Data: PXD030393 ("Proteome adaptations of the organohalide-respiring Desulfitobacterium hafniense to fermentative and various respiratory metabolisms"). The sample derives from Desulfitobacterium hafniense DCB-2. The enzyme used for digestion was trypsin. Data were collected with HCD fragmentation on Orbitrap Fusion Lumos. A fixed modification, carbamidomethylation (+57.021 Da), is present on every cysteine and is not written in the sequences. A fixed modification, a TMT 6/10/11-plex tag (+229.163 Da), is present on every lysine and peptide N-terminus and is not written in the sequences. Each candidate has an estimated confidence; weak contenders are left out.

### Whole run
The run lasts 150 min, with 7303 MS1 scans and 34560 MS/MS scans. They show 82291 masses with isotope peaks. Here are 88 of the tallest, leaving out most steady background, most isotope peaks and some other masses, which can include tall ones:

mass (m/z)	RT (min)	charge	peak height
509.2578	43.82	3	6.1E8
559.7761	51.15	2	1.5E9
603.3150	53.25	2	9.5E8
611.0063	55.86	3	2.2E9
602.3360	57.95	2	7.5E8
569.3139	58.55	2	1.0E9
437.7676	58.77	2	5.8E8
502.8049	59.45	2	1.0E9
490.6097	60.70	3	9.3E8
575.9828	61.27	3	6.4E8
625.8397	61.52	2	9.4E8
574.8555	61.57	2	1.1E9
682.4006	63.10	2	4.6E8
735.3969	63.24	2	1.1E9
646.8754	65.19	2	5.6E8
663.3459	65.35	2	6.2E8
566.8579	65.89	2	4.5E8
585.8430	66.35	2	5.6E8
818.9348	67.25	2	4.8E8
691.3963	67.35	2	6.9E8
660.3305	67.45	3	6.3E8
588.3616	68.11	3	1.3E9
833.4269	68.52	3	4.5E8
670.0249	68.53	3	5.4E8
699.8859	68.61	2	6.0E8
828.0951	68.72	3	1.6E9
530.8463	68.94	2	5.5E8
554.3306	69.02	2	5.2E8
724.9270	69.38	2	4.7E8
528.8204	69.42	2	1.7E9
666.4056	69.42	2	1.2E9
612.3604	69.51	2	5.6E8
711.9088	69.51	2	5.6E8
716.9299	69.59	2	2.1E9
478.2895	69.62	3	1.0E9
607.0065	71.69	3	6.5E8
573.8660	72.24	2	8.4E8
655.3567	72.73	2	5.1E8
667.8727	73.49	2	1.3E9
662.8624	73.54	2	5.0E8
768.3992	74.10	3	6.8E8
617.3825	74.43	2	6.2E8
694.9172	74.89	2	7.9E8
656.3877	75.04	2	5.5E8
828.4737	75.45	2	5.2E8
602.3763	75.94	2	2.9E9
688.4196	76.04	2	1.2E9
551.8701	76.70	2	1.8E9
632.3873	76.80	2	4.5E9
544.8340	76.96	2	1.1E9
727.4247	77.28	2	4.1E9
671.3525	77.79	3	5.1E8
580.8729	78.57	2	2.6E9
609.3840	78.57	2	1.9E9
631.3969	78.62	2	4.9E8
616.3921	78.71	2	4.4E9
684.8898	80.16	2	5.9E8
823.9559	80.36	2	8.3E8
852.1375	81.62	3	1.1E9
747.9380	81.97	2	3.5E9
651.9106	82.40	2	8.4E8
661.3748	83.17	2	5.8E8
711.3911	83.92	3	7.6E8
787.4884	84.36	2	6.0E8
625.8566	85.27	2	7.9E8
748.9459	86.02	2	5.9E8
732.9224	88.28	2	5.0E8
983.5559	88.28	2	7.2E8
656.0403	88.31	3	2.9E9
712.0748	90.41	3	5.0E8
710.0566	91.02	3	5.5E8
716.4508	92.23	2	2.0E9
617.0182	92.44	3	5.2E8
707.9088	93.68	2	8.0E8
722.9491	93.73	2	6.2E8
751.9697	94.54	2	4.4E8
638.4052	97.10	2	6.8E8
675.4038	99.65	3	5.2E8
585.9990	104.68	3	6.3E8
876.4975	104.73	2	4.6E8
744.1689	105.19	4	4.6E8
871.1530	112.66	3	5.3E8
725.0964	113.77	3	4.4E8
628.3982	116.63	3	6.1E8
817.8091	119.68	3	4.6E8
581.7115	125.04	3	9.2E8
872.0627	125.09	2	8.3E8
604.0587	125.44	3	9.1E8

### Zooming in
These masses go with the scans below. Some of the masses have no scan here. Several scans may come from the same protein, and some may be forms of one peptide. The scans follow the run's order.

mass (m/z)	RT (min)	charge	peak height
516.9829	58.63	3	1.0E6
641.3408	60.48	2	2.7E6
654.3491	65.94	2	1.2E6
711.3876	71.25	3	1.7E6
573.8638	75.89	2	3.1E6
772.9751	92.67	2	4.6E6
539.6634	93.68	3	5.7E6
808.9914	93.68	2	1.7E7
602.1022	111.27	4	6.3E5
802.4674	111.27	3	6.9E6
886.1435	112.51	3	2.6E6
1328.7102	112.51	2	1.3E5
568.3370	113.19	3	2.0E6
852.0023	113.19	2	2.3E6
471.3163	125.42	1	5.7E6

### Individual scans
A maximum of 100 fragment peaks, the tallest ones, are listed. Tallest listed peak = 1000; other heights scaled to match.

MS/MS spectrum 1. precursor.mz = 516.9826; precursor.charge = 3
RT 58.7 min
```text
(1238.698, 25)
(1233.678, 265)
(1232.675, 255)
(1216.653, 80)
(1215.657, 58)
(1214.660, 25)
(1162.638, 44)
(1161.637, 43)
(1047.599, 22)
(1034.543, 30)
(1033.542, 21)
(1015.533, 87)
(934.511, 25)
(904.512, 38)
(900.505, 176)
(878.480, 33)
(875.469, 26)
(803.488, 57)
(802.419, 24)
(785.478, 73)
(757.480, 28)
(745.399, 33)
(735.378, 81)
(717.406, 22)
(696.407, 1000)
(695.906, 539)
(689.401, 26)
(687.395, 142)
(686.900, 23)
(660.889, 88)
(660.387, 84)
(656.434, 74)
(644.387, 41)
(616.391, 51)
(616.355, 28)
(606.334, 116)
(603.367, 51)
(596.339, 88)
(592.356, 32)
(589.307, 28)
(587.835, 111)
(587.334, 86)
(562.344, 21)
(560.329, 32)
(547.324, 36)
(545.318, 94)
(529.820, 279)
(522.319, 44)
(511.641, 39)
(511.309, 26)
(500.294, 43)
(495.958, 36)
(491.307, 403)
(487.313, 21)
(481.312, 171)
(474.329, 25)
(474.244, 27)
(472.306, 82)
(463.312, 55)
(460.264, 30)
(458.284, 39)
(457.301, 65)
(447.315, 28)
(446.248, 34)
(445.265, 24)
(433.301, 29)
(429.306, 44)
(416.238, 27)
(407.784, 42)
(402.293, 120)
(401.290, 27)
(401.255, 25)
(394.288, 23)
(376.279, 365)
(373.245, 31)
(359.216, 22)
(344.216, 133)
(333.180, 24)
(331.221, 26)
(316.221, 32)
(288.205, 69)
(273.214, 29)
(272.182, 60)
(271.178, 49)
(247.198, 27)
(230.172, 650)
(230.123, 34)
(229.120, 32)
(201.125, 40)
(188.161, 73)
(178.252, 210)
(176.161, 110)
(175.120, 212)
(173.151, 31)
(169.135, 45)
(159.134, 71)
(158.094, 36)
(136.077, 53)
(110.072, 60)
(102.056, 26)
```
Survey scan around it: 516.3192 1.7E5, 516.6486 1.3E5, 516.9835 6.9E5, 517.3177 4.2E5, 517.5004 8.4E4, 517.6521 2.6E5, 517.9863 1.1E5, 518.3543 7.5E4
Peptide matches:
1. NLKEDDK - secure
Explained peaks: immonium E at 102.06; intact tag at 230.17; a1 at 316.22; b1 at 344.22; y1 at 376.28; b3^2 at 407.78; a2 at 429.31; b2 at 457.30; b4^2 at 472.31; y2 at 491.31; p-NH3^3 at 511.31; p-NH3^3 isotope at 511.64; b5^2 at 529.82; b6^2 at 587.33; b6^2 isotope at 587.84; y3-NH3 at 589.31; y6^2 at 603.37; y3 at 606.33; y4 at 735.38

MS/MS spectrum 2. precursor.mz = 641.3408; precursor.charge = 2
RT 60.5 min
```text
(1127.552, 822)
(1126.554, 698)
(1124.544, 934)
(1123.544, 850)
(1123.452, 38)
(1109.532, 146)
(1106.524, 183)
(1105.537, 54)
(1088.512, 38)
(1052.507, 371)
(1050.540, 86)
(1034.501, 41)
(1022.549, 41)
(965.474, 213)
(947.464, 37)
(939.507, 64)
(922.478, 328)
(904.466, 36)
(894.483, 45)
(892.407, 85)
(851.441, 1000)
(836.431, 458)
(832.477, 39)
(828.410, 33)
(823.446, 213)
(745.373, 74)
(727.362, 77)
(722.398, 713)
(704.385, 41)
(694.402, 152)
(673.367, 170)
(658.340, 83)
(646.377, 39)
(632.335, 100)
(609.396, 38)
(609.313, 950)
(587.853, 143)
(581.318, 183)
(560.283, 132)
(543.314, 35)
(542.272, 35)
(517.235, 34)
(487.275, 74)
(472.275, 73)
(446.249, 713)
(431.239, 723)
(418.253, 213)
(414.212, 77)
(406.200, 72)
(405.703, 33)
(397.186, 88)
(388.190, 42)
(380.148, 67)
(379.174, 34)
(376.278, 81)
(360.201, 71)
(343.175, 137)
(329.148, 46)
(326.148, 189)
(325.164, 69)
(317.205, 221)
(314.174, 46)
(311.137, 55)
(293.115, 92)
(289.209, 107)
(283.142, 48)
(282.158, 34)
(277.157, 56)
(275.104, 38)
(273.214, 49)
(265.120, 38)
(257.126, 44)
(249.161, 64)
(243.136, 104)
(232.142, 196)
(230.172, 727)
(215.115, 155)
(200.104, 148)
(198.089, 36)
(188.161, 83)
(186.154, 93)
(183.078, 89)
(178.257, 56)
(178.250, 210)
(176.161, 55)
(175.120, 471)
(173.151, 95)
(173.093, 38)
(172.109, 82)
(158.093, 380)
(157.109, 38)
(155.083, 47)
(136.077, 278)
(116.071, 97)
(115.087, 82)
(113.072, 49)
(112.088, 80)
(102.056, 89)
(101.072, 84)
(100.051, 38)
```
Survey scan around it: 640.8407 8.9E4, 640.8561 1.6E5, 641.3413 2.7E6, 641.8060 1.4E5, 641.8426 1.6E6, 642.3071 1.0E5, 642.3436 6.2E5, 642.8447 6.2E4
Peptide matches:
1. SEYLEAQGR - secure
Explained peaks: immonium Q at 101.07; immonium E at 102.06; immonium R-NH3 at 112.09; immonium Y at 136.08; y1-H2O at 157.11; y1-NH3 at 158.09; int. AQ-CO at 172.11; y1 at 175.12; int. AQ at 200.10; y2-NH3 at 215.12; intact tag at 230.17; y2 at 232.14; int. LE at 243.14; int. YL-CO at 249.16; int. AQG at 257.13; int. EY-CO at 265.12; int. EY-H2O at 275.10; int. YL at 277.16; a1 at 289.21; int. EY at 293.12; int. EAQ-H2O at 311.14; int. LEA at 314.17; b1 at 317.21; int. EAQ at 329.15; y3-NH3 at 343.18; y3 at 360.20; int. EYL-H2O at 388.19; int. EYL at 406.20; y4-NH3 at 414.21; a2 at 418.25; y4 at 431.24; b2 at 446.25; y5-H2O at 542.27; y5 at 560.28; a3 at 581.32; b3 at 609.31; p-H2O^2 at 632.34; y6 at 673.37; a4 at 694.40; b4-H2O at 704.39; b4 at 722.40; a5 at 823.45; y7 at 836.43; b5 at 851.44; a6 at 894.48; b6-H2O at 904.47; b6 at 922.48; y8-H2O at 947.46; y8 at 965.47; a7 at 1022.55; b7 at 1050.54

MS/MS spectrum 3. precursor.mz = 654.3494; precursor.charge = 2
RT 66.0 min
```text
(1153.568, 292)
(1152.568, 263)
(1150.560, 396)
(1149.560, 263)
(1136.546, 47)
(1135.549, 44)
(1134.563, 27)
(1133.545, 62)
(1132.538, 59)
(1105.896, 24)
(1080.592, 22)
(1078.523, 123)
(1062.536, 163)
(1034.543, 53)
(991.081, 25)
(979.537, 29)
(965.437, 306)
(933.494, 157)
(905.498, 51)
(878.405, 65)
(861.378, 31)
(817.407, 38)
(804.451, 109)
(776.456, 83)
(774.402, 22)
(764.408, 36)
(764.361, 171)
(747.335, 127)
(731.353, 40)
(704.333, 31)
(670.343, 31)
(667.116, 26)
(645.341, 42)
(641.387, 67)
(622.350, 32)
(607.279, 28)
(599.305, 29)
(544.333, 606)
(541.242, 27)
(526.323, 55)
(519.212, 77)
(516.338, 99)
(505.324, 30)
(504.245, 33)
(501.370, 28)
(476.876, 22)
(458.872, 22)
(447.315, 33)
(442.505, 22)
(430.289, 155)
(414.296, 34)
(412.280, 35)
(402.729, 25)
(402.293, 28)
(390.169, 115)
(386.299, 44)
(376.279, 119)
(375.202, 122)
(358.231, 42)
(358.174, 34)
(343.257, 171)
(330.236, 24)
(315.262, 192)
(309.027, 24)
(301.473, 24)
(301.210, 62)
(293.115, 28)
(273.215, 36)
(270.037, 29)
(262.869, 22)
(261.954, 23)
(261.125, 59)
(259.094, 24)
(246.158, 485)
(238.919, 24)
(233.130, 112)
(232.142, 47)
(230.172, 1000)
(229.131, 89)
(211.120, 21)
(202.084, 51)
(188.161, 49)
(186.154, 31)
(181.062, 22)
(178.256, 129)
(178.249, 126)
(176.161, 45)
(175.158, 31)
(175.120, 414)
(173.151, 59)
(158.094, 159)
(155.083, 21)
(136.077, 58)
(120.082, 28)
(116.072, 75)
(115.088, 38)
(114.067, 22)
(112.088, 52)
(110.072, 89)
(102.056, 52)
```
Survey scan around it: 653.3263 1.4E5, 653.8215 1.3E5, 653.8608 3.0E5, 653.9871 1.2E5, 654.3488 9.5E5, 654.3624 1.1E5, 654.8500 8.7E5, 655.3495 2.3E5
Peptide matches:
1. ISNPYEEAR - secure
Explained peaks: immonium E at 102.06; immonium R-NH3 at 112.09; immonium Y at 136.08; y1-NH3 at 158.09; y1 at 175.12; int. SN at 202.08; y2-NH3 at 229.13; intact tag at 230.17; int. PY-CO at 233.13; y2 at 246.16; int. EE at 259.09; int. PY at 261.13; int. YE at 293.12; a1 at 315.26; b1 at 343.26; y3-NH3 at 358.17; y3 at 375.20; int. PYE at 390.17; a2 at 402.29; b2-H2O at 412.28; b2 at 430.29; y4 at 504.25; a3 at 516.34; int. PYEE at 519.21; b3-H2O at 526.32; b3 at 544.33; b4 at 641.39; p-H2O^2 at 645.34; y6-NH3 at 747.34; y6 at 764.36; a5 at 776.46; b5 at 804.45; y7-NH3 at 861.38; y7 at 878.41; a6 at 905.50; b6 at 933.49; y8 at 965.44; a7 at 1034.54; b7 at 1062.54

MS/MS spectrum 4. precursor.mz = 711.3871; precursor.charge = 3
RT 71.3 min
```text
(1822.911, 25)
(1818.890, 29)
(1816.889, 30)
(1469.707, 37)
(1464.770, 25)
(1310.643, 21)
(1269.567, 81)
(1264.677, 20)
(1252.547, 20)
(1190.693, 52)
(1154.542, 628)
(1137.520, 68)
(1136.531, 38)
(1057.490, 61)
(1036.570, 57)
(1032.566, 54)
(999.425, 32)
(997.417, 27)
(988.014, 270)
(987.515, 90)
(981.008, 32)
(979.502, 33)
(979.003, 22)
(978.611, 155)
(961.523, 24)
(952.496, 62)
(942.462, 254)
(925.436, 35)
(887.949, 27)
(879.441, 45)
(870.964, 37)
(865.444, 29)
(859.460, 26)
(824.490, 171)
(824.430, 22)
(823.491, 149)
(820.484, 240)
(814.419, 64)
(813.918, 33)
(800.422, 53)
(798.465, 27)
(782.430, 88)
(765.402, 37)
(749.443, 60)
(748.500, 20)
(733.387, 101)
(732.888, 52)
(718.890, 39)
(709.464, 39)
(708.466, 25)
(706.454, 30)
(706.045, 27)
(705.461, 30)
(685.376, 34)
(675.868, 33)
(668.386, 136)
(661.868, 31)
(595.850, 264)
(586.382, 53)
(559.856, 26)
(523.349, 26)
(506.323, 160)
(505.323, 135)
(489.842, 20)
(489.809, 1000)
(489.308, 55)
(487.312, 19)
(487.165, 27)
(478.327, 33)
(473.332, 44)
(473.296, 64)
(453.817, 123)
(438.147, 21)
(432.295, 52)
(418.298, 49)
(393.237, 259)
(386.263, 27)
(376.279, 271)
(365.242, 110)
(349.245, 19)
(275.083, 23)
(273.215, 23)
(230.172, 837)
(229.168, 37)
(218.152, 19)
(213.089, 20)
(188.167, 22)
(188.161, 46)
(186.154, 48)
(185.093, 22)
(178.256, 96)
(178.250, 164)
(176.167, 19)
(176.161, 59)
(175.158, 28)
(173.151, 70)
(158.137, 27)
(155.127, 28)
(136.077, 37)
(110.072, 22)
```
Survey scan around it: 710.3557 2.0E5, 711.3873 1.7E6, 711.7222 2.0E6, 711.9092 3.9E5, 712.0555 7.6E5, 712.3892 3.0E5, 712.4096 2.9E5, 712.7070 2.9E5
Peptide matches:
1. YIKDPDCNYEK - secure
Explained peaks: immonium Y at 136.08; int. DP-CO at 185.09; int. DP at 213.09; intact tag at 230.17; int. CN at 275.08; a1 at 365.24; y1 at 376.28; b1 at 393.24; b3^2 at 432.30; int. CNY at 438.15; int. KD at 473.30; a2 at 478.33; int. PDCN at 487.17; y2-H2O at 487.31; b4^2 at 489.81; y2 at 505.32; b2 at 506.32; int. IKD at 586.38; b6^2 at 595.85; y3 at 668.39; b7^2 at 675.87; int. KDPD at 685.38; b8^2 at 732.89; y4-NH3 at 765.40; y4 at 782.43; y9^2 at 813.92; b9^2 at 814.42; y5-NH3 at 925.44; y5 at 942.46; b4 at 978.61; y6 at 1057.49; y7-H2O at 1136.53; y7-NH3 at 1137.52; y7 at 1154.54; b6 at 1190.69; y8-NH3 at 1252.55; y8 at 1269.57; b8 at 1464.77

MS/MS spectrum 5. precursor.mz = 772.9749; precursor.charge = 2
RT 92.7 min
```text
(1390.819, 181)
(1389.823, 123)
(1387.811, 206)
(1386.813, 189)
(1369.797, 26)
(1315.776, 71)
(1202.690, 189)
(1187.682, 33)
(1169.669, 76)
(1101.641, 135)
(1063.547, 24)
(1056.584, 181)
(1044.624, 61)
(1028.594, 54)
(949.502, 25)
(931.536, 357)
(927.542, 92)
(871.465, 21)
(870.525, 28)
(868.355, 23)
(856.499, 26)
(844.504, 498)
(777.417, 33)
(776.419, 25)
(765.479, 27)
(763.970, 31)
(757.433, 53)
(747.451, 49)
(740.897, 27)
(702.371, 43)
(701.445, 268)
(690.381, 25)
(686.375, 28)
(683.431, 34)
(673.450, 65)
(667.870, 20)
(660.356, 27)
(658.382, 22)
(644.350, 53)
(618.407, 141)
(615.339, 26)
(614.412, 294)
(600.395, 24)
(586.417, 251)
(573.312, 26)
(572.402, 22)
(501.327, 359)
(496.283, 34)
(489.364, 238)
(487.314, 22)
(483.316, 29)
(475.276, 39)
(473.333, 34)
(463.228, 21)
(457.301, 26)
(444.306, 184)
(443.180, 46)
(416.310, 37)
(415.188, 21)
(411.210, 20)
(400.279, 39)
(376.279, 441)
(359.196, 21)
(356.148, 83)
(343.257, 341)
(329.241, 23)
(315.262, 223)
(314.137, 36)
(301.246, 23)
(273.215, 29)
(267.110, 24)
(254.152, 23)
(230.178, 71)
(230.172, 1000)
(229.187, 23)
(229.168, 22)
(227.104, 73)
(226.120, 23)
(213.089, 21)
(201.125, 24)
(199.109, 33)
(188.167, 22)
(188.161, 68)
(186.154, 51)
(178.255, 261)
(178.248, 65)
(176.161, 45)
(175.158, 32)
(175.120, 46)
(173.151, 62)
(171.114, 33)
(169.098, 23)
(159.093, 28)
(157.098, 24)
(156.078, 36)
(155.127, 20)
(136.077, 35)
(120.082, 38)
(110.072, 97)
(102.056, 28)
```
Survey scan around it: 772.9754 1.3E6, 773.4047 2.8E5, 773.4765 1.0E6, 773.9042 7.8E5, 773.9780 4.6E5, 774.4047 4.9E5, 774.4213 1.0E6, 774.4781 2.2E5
Peptide matches:
1. LTGISPEELK - secure
Explained peaks: immonium E at 102.06; int. GI at 171.11; int. PE-CO at 199.11; int. IS at 201.13; int. PE at 227.10; intact tag at 230.17; int. SPE at 314.14; a1 at 315.26; b1 at 343.26; int. PEE at 356.15; int. TGIS at 359.20; y1 at 376.28; a2 at 416.31; int. SPEE at 443.18; b2 at 444.31; a3 at 473.33; b3-H2O at 483.32; y2 at 489.36; b3 at 501.33; a4 at 586.42; y3-H2O at 600.40; b4 at 614.41; y3 at 618.41; a5 at 673.45; b5-H2O at 683.43; b5 at 701.45; y4 at 747.45; p-H2O^2 at 763.97; y5 at 844.50; b7 at 927.54; y6 at 931.54; a8 at 1028.59; y7 at 1044.62; b8 at 1056.58; y8 at 1101.64; b9 at 1169.67; y9 at 1202.69

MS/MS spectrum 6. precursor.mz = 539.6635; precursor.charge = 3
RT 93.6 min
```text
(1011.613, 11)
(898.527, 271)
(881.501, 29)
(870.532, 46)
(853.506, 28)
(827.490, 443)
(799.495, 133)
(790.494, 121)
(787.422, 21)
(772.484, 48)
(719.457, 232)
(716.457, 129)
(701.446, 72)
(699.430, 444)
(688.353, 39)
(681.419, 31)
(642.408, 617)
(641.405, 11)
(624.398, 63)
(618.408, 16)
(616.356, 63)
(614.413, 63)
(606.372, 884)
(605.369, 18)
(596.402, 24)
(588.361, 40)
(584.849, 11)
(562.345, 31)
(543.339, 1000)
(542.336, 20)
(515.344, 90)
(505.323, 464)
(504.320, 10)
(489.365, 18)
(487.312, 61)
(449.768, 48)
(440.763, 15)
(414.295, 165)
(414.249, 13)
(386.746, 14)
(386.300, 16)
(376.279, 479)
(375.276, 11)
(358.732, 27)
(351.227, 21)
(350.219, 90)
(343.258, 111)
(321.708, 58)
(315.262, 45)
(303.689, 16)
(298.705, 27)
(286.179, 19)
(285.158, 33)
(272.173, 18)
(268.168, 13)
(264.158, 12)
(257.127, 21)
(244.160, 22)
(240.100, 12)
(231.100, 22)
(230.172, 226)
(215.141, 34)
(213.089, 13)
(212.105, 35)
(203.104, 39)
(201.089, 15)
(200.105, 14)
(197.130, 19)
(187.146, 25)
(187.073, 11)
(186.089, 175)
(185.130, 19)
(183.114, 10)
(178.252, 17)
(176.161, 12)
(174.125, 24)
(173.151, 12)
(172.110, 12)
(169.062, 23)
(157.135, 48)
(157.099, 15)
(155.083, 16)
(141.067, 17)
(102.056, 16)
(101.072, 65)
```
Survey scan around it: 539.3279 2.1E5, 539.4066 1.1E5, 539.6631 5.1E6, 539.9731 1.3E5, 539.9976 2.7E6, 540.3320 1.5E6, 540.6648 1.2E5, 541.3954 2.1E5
Peptide matches:
1. LAEVGQALTEK - secure
Explained peaks: immonium Q at 101.07; immonium E at 102.06; int. VG at 157.10; int. AL-CO at 157.14; int. QA-CO at 172.11; int. AL at 185.13; int. GQ at 186.09; int. LT-CO at 187.15; int. LT-H2O at 197.13; int. QA at 200.11; int. AE at 201.09; int. TE-CO at 203.10; int. TE-H2O at 213.09; int. LT at 215.14; intact tag at 230.17; int. TE at 231.10; y2-H2O^2 at 244.16; int. GQA at 257.13; int. ALT-H2O at 268.17; int. VGQ at 285.16; int. ALT at 286.18; y3^2 at 303.69; a1 at 315.26; b1 at 343.26; y4-H2O^2 at 351.23; y1 at 376.28; a2 at 386.30; y5-H2O^2 at 386.75; b2 at 414.30; y2-H2O at 487.31; y2 at 505.32; a3 at 515.34; b3 at 543.34; y3-H2O at 588.36; y3 at 606.37; a4 at 614.41; b4-H2O at 624.40; b4 at 642.41; b5-H2O at 681.42; b5 at 699.43; y4-H2O at 701.45; y4 at 719.46; y5-H2O at 772.48; y5 at 790.49; a6 at 799.50; b6 at 827.49; a7 at 870.53; b7-NH3 at 881.50; b7 at 898.53; b8 at 1011.61

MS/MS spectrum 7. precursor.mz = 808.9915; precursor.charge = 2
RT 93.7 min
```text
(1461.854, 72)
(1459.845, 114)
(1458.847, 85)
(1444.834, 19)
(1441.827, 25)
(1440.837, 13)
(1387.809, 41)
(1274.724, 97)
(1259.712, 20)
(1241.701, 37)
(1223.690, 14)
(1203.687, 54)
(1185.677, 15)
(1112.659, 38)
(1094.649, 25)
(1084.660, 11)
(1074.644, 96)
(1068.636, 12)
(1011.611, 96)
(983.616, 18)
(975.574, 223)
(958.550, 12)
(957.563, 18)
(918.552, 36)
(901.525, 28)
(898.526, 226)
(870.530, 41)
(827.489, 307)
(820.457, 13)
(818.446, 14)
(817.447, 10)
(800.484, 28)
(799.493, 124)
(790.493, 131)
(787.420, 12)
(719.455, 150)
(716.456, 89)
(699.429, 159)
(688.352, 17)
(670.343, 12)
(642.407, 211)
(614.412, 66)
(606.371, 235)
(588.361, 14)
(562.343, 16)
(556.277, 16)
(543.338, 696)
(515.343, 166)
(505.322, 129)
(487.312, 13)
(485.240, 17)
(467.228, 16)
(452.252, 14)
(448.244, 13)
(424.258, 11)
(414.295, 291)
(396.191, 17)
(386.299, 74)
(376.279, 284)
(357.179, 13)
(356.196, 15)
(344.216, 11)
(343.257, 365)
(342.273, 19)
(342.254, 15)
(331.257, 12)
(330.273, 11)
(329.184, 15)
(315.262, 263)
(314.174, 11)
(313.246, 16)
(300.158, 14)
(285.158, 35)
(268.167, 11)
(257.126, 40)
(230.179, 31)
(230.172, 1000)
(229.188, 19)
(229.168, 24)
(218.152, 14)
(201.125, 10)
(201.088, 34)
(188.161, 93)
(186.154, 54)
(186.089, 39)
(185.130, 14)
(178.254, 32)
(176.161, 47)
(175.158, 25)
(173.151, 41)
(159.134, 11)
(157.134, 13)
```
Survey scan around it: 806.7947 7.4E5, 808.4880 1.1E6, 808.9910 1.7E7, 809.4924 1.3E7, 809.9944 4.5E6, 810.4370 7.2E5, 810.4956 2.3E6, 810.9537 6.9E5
Same neutral mass as scan 6, in a different charge state and at about the same time. Shared peaks include that scan's b6, b7, b8, y1, y2, y3, y4 and y5.
Peptide matches:
1. LAEVGQALTEK - secure
Explained peaks: int. AL-CO at 157.13; int. AL at 185.13; int. GQ at 186.09; int. AE at 201.09; intact tag at 230.17; int. GQA at 257.13; int. VGQ at 285.16; int. AEV at 300.16; a1 at 315.26; b1 at 343.26; int. VGQA at 356.20; int. AEVG at 357.18; y1 at 376.28; a2 at 386.30; b2 at 414.30; y2-H2O at 487.31; y2 at 505.32; a3 at 515.34; b3 at 543.34; y3-H2O at 588.36; y3 at 606.37; a4 at 614.41; b4 at 642.41; b5 at 699.43; y4 at 719.46; y5 at 790.49; a6 at 799.49; p-NH3^2 at 800.48; b6 at 827.49; a7 at 870.53; b7 at 898.53; y6-NH3 at 901.53; y6 at 918.55; y7-H2O at 957.56; y7-NH3 at 958.55; y7 at 975.57; a8 at 983.62; b8 at 1011.61; y8 at 1074.64; a9 at 1084.66; b9-H2O at 1094.65; b9 at 1112.66; y9-H2O at 1185.68; y9 at 1203.69; b10-H2O at 1223.69; b10 at 1241.70; y10 at 1274.72

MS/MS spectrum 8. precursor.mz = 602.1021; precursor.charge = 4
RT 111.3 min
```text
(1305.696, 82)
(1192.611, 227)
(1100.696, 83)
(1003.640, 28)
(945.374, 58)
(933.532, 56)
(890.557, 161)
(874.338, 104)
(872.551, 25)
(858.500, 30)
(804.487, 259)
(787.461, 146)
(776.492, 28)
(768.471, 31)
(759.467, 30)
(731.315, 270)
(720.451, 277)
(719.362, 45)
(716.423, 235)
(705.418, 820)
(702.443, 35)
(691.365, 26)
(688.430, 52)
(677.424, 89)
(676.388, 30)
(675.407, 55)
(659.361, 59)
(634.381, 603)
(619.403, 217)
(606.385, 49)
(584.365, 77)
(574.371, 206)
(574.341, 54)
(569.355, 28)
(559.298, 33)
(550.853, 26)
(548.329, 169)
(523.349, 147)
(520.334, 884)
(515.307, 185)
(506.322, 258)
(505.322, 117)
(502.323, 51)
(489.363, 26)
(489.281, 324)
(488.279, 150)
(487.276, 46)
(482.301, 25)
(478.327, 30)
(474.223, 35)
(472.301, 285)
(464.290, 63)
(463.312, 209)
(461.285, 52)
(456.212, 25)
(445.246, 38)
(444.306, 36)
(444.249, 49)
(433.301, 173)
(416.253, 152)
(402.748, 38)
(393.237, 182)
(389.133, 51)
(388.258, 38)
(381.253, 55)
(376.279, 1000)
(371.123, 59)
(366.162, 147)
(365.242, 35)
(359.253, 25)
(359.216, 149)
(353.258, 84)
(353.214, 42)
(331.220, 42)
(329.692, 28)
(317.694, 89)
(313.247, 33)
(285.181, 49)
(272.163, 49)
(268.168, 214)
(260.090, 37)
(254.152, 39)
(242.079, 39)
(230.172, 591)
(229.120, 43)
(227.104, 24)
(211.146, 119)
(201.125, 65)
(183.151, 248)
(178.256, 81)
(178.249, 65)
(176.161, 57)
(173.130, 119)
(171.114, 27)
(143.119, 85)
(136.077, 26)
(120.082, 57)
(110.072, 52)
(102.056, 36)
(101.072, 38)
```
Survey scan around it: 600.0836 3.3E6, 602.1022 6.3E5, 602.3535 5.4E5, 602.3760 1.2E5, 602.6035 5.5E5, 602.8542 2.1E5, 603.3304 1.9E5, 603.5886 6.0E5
Peptide matches:
1. YLQAVEGSDLPIGITVGSK - secure
Explained peaks: immonium Q at 101.07; immonium E at 102.06; immonium Y at 136.08; int. AV-CO at 143.12; int. AV at 171.11; int. TV-CO at 173.13; int. LP-CO at 183.15; int. TV at 201.13; int. LP at 211.15; int. VE at 229.12; intact tag at 230.17; int. GSD-H2O at 242.08; int. GIT-H2O at 254.15; int. GSD at 260.09; int. PIG at 268.17; int. GIT at 272.16; y1-NH3 at 359.25; a1 at 365.24; y1 at 376.28; int. LPIG at 381.25; int. EGSD at 389.13; b1 at 393.24; y2 at 463.31; a2 at 478.33; int. PIGIT at 482.30; y8^2 at 502.32; b2 at 506.32; y3 at 520.33; y9^2 at 550.85; a3 at 606.39; y4 at 619.40; b3 at 634.38; a4 at 677.42; y5-H2O at 702.44; b4 at 705.42; y5 at 720.45; a5 at 776.49; b5-NH3 at 787.46; b5 at 804.49; y7-H2O at 872.55; y7 at 890.56; b6 at 933.53; y8 at 1003.64; y9 at 1100.70; b9 at 1192.61; b10 at 1305.70

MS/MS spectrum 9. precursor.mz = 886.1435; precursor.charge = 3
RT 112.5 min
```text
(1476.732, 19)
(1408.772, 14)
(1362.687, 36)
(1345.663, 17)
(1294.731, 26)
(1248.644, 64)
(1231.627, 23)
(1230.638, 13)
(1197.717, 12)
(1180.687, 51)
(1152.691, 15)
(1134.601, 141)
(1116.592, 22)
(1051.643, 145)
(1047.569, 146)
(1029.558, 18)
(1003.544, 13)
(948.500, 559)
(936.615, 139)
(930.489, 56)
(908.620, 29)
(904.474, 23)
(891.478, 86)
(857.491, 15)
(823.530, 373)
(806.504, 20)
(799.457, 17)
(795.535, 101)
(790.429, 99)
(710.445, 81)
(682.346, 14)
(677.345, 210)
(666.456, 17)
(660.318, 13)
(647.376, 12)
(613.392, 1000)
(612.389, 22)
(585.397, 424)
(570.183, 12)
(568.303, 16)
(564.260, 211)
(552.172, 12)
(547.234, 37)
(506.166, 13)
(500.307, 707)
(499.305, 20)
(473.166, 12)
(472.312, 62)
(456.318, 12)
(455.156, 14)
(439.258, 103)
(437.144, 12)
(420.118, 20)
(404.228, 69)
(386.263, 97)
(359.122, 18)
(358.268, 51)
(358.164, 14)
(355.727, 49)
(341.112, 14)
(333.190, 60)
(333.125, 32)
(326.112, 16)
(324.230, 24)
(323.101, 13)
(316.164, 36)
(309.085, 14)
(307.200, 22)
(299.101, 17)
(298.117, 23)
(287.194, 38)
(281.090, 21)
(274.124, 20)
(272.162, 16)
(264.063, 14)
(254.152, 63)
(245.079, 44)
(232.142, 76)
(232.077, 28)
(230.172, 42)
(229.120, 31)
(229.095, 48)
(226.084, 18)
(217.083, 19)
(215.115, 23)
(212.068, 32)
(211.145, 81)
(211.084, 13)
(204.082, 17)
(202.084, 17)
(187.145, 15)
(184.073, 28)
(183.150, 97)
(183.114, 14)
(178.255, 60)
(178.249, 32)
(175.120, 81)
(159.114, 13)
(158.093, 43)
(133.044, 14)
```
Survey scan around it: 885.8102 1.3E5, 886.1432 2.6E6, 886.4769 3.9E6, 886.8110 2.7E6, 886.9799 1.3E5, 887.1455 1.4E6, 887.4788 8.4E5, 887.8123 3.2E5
Peptide matches:
1. GVNIPILDENNNSVGTIICATGR - secure
Explained peaks: immonium C(cam) at 133.04; y1-NH3 at 158.09; y1 at 175.12; int. IP-CO at 183.15; int. NS-H2O at 184.07; int. NS at 202.08; int. CA-CO at 204.08; int. IP at 211.15; y2-NH3 at 215.12; int. DE-CO at 217.08; int. NN at 229.10; int. LD at 229.12; intact tag at 230.17; int. CA at 232.08; y2 at 232.14; int. DE at 245.08; int. GTI-H2O at 254.15; int. GTI at 272.16; y5-NH3^2 at 274.12; b1 at 287.19; y3-NH3 at 316.16; int. IPI at 324.23; int. CAT at 333.13; y3 at 333.19; int. DEN-H2O at 341.11; int. LDE at 358.16; a2 at 358.27; int. DEN at 359.12; b2 at 386.26; y4 at 404.23; int. PILD at 439.26; a3 at 472.31; int. DENN at 473.17; b3 at 500.31; y5-NH3 at 547.23; y5 at 564.26; int. PILDE at 568.30; a4 at 585.40; b4 at 613.39; y6-NH3 at 660.32; y6 at 677.35; int. PILDEN at 682.35; b5 at 710.45; y7 at 790.43; a6 at 795.54; b6-NH3 at 806.50; b6 at 823.53; y8 at 891.48; a7 at 908.62; y9-H2O at 930.49; b7 at 936.62; y9 at 948.50; y10-H2O at 1029.56; y10 at 1047.57; b8 at 1051.64; y11-H2O at 1116.59; y11 at 1134.60; a9 at 1152.69; b9 at 1180.69; y12-H2O at 1230.64; y12-NH3 at 1231.63; y12 at 1248.64; b10 at 1294.73; y13-NH3 at 1345.66; y13 at 1362.69; b11 at 1408.77; y14 at 1476.73

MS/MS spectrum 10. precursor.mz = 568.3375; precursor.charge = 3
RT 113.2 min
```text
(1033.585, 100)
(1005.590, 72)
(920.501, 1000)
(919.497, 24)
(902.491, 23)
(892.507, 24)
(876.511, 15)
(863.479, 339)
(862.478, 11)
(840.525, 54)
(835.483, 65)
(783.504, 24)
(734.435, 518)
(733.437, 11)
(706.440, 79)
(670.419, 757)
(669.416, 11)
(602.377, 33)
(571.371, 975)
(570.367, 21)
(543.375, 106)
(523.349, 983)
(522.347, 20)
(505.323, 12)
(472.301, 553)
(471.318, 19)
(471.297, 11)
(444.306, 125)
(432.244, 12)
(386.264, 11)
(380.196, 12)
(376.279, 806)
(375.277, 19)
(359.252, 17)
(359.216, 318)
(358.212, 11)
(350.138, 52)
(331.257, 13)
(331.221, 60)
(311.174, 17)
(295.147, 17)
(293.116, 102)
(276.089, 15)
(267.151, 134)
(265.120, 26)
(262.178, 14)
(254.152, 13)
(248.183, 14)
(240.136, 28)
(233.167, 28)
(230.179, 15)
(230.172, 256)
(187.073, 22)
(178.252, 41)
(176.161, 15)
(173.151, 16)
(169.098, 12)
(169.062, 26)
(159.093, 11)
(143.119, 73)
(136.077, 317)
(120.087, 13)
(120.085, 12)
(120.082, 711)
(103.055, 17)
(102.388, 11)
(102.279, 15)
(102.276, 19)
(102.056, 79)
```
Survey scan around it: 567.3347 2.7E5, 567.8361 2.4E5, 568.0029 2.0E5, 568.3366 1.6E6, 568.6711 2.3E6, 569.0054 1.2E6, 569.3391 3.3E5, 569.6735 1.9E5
Peptide matches:
1. EIVYEGIFFK - secure
Explained peaks: immonium E at 102.06; immonium F at 120.08; immonium Y at 136.08; int. EG-H2O at 169.06; int. EG at 187.07; intact tag at 230.17; y2^2 at 262.18; int. YE-CO at 265.12; int. FF-CO at 267.15; int. YE at 293.12; int. FF at 295.15; a1 at 331.22; int. YEG at 350.14; b1 at 359.22; y1-NH3 at 359.25; y1 at 376.28; a2 at 444.31; b2 at 472.30; y2 at 523.35; a3 at 543.38; b3 at 571.37; y3 at 670.42; a4 at 706.44; b4 at 734.44; y4 at 783.50; a5 at 835.48; y5 at 840.53; b5 at 863.48; a6 at 892.51; b6-H2O at 902.49; b6 at 920.50; a7 at 1005.59; b7 at 1033.59

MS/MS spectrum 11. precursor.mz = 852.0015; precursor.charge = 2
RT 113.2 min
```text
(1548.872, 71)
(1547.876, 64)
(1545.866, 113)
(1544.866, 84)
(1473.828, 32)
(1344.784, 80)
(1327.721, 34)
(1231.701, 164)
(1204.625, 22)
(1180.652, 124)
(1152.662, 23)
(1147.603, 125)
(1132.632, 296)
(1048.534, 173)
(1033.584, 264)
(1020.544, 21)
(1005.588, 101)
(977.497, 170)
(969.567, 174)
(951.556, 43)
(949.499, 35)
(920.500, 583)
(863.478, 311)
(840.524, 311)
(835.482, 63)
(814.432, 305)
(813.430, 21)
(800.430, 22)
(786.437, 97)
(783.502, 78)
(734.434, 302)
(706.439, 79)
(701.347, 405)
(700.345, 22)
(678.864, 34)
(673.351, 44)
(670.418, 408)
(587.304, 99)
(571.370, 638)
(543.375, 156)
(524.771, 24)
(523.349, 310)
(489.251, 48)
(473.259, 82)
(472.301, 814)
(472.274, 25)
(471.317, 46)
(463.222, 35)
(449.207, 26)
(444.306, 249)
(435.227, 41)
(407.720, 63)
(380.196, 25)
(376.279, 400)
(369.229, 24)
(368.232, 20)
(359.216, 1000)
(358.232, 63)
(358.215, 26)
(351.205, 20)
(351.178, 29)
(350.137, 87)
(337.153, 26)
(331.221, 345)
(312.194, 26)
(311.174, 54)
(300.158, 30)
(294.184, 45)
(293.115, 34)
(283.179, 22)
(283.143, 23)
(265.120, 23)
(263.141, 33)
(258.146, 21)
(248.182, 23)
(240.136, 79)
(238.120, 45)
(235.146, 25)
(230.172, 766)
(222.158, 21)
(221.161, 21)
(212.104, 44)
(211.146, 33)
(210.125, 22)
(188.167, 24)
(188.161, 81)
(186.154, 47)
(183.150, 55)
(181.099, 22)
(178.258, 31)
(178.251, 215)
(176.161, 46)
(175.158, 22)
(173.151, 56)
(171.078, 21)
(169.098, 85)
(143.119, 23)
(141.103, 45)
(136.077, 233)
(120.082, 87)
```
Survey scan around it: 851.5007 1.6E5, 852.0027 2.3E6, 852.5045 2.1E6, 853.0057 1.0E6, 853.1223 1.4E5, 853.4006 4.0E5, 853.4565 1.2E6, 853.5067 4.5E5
Same neutral mass as scan 10, in a different charge state and at about the same time. Shared peaks include that scan's b5, b6, b7, y1, y2, y3, y4 and y5.
Peptide matches:
1. EIVYEGIFFK - secure
Explained peaks: immonium F at 120.08; immonium Y at 136.08; intact tag at 230.17; int. VY-CO at 235.15; int. VY at 263.14; int. YE-CO at 265.12; int. YE at 293.12; int. EGI at 300.16; a1 at 331.22; int. YEG at 350.14; b1 at 359.22; y1 at 376.28; a2 at 444.31; int. VYEG at 449.21; int. YEGI at 463.22; b2 at 472.30; y2 at 523.35; a3 at 543.38; b3 at 571.37; y3 at 670.42; a4 at 706.44; b4 at 734.43; y4 at 783.50; a5 at 835.48; y5 at 840.52; b5 at 863.48; b6 at 920.50; y6-H2O at 951.56; y6 at 969.57; a7 at 1005.59; b7 at 1033.58; y7 at 1132.63; a8 at 1152.66; b8 at 1180.65; y8 at 1231.70; b9 at 1327.72; y9 at 1344.78

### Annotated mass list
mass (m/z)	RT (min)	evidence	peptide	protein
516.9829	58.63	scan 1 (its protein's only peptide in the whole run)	NLKEDDK	Abi family protein (Q252D2) (rests on one peptide)
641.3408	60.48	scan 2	SEYLEAQGR	dinG
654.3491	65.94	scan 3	ISNPYEEAR	N-acetylmuramoyl-L-alanine amidase (B8FW88)
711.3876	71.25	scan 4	YIKDPDCNYEK	UspA domain protein (B8G108)
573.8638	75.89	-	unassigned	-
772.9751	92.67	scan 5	LTGISPEELK	dinG
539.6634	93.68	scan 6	LAEVGQALTEK	Methyl-accepting chemotaxis sensory transducer (B8FP48)
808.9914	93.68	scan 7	LAEVGQALTEK	Methyl-accepting chemotaxis sensory transducer (B8FP48)
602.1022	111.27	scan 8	YLQAVEGSDLPIGITVGSK	Methyl-accepting chemotaxis sensory transducer (B8FP48)
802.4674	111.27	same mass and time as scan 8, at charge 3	YLQAVEGSDLPIGITVGSK	Methyl-accepting chemotaxis sensory transducer (B8FP48)
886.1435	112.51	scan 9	GVNIPILDENNNSVGTIICATGR	Methyl-accepting chemotaxis sensory transducer (B8FP48)
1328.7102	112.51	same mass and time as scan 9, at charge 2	GVNIPILDENNNSVGTIICATGR	Methyl-accepting chemotaxis sensory transducer (B8FP48)
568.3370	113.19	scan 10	EIVYEGIFFK	UspA domain protein (B8G108)
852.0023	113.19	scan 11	EIVYEGIFFK	UspA domain protein (B8G108)
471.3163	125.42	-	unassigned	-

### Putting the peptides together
- Scans 2 and 5: 2 peptides of 3'-5' exonuclease DinG (dinG, B8FZZ1). These scans cover residues 57-66 and 838-846 of its 929 residues.
- Scans 4, 10 and 11: 2 peptides of UspA domain protein (Dhaf_1164, B8G108). These scans cover residues 141-151 and 173-182 of its 227 residues.
- Scans 6, 7, 8 and 9: 3 peptides of Methyl-accepting chemotaxis sensory transducer (Dhaf_1521, B8FP48). These scans cover residues 38-56, 84-106 and 140-150 of its 273 residues.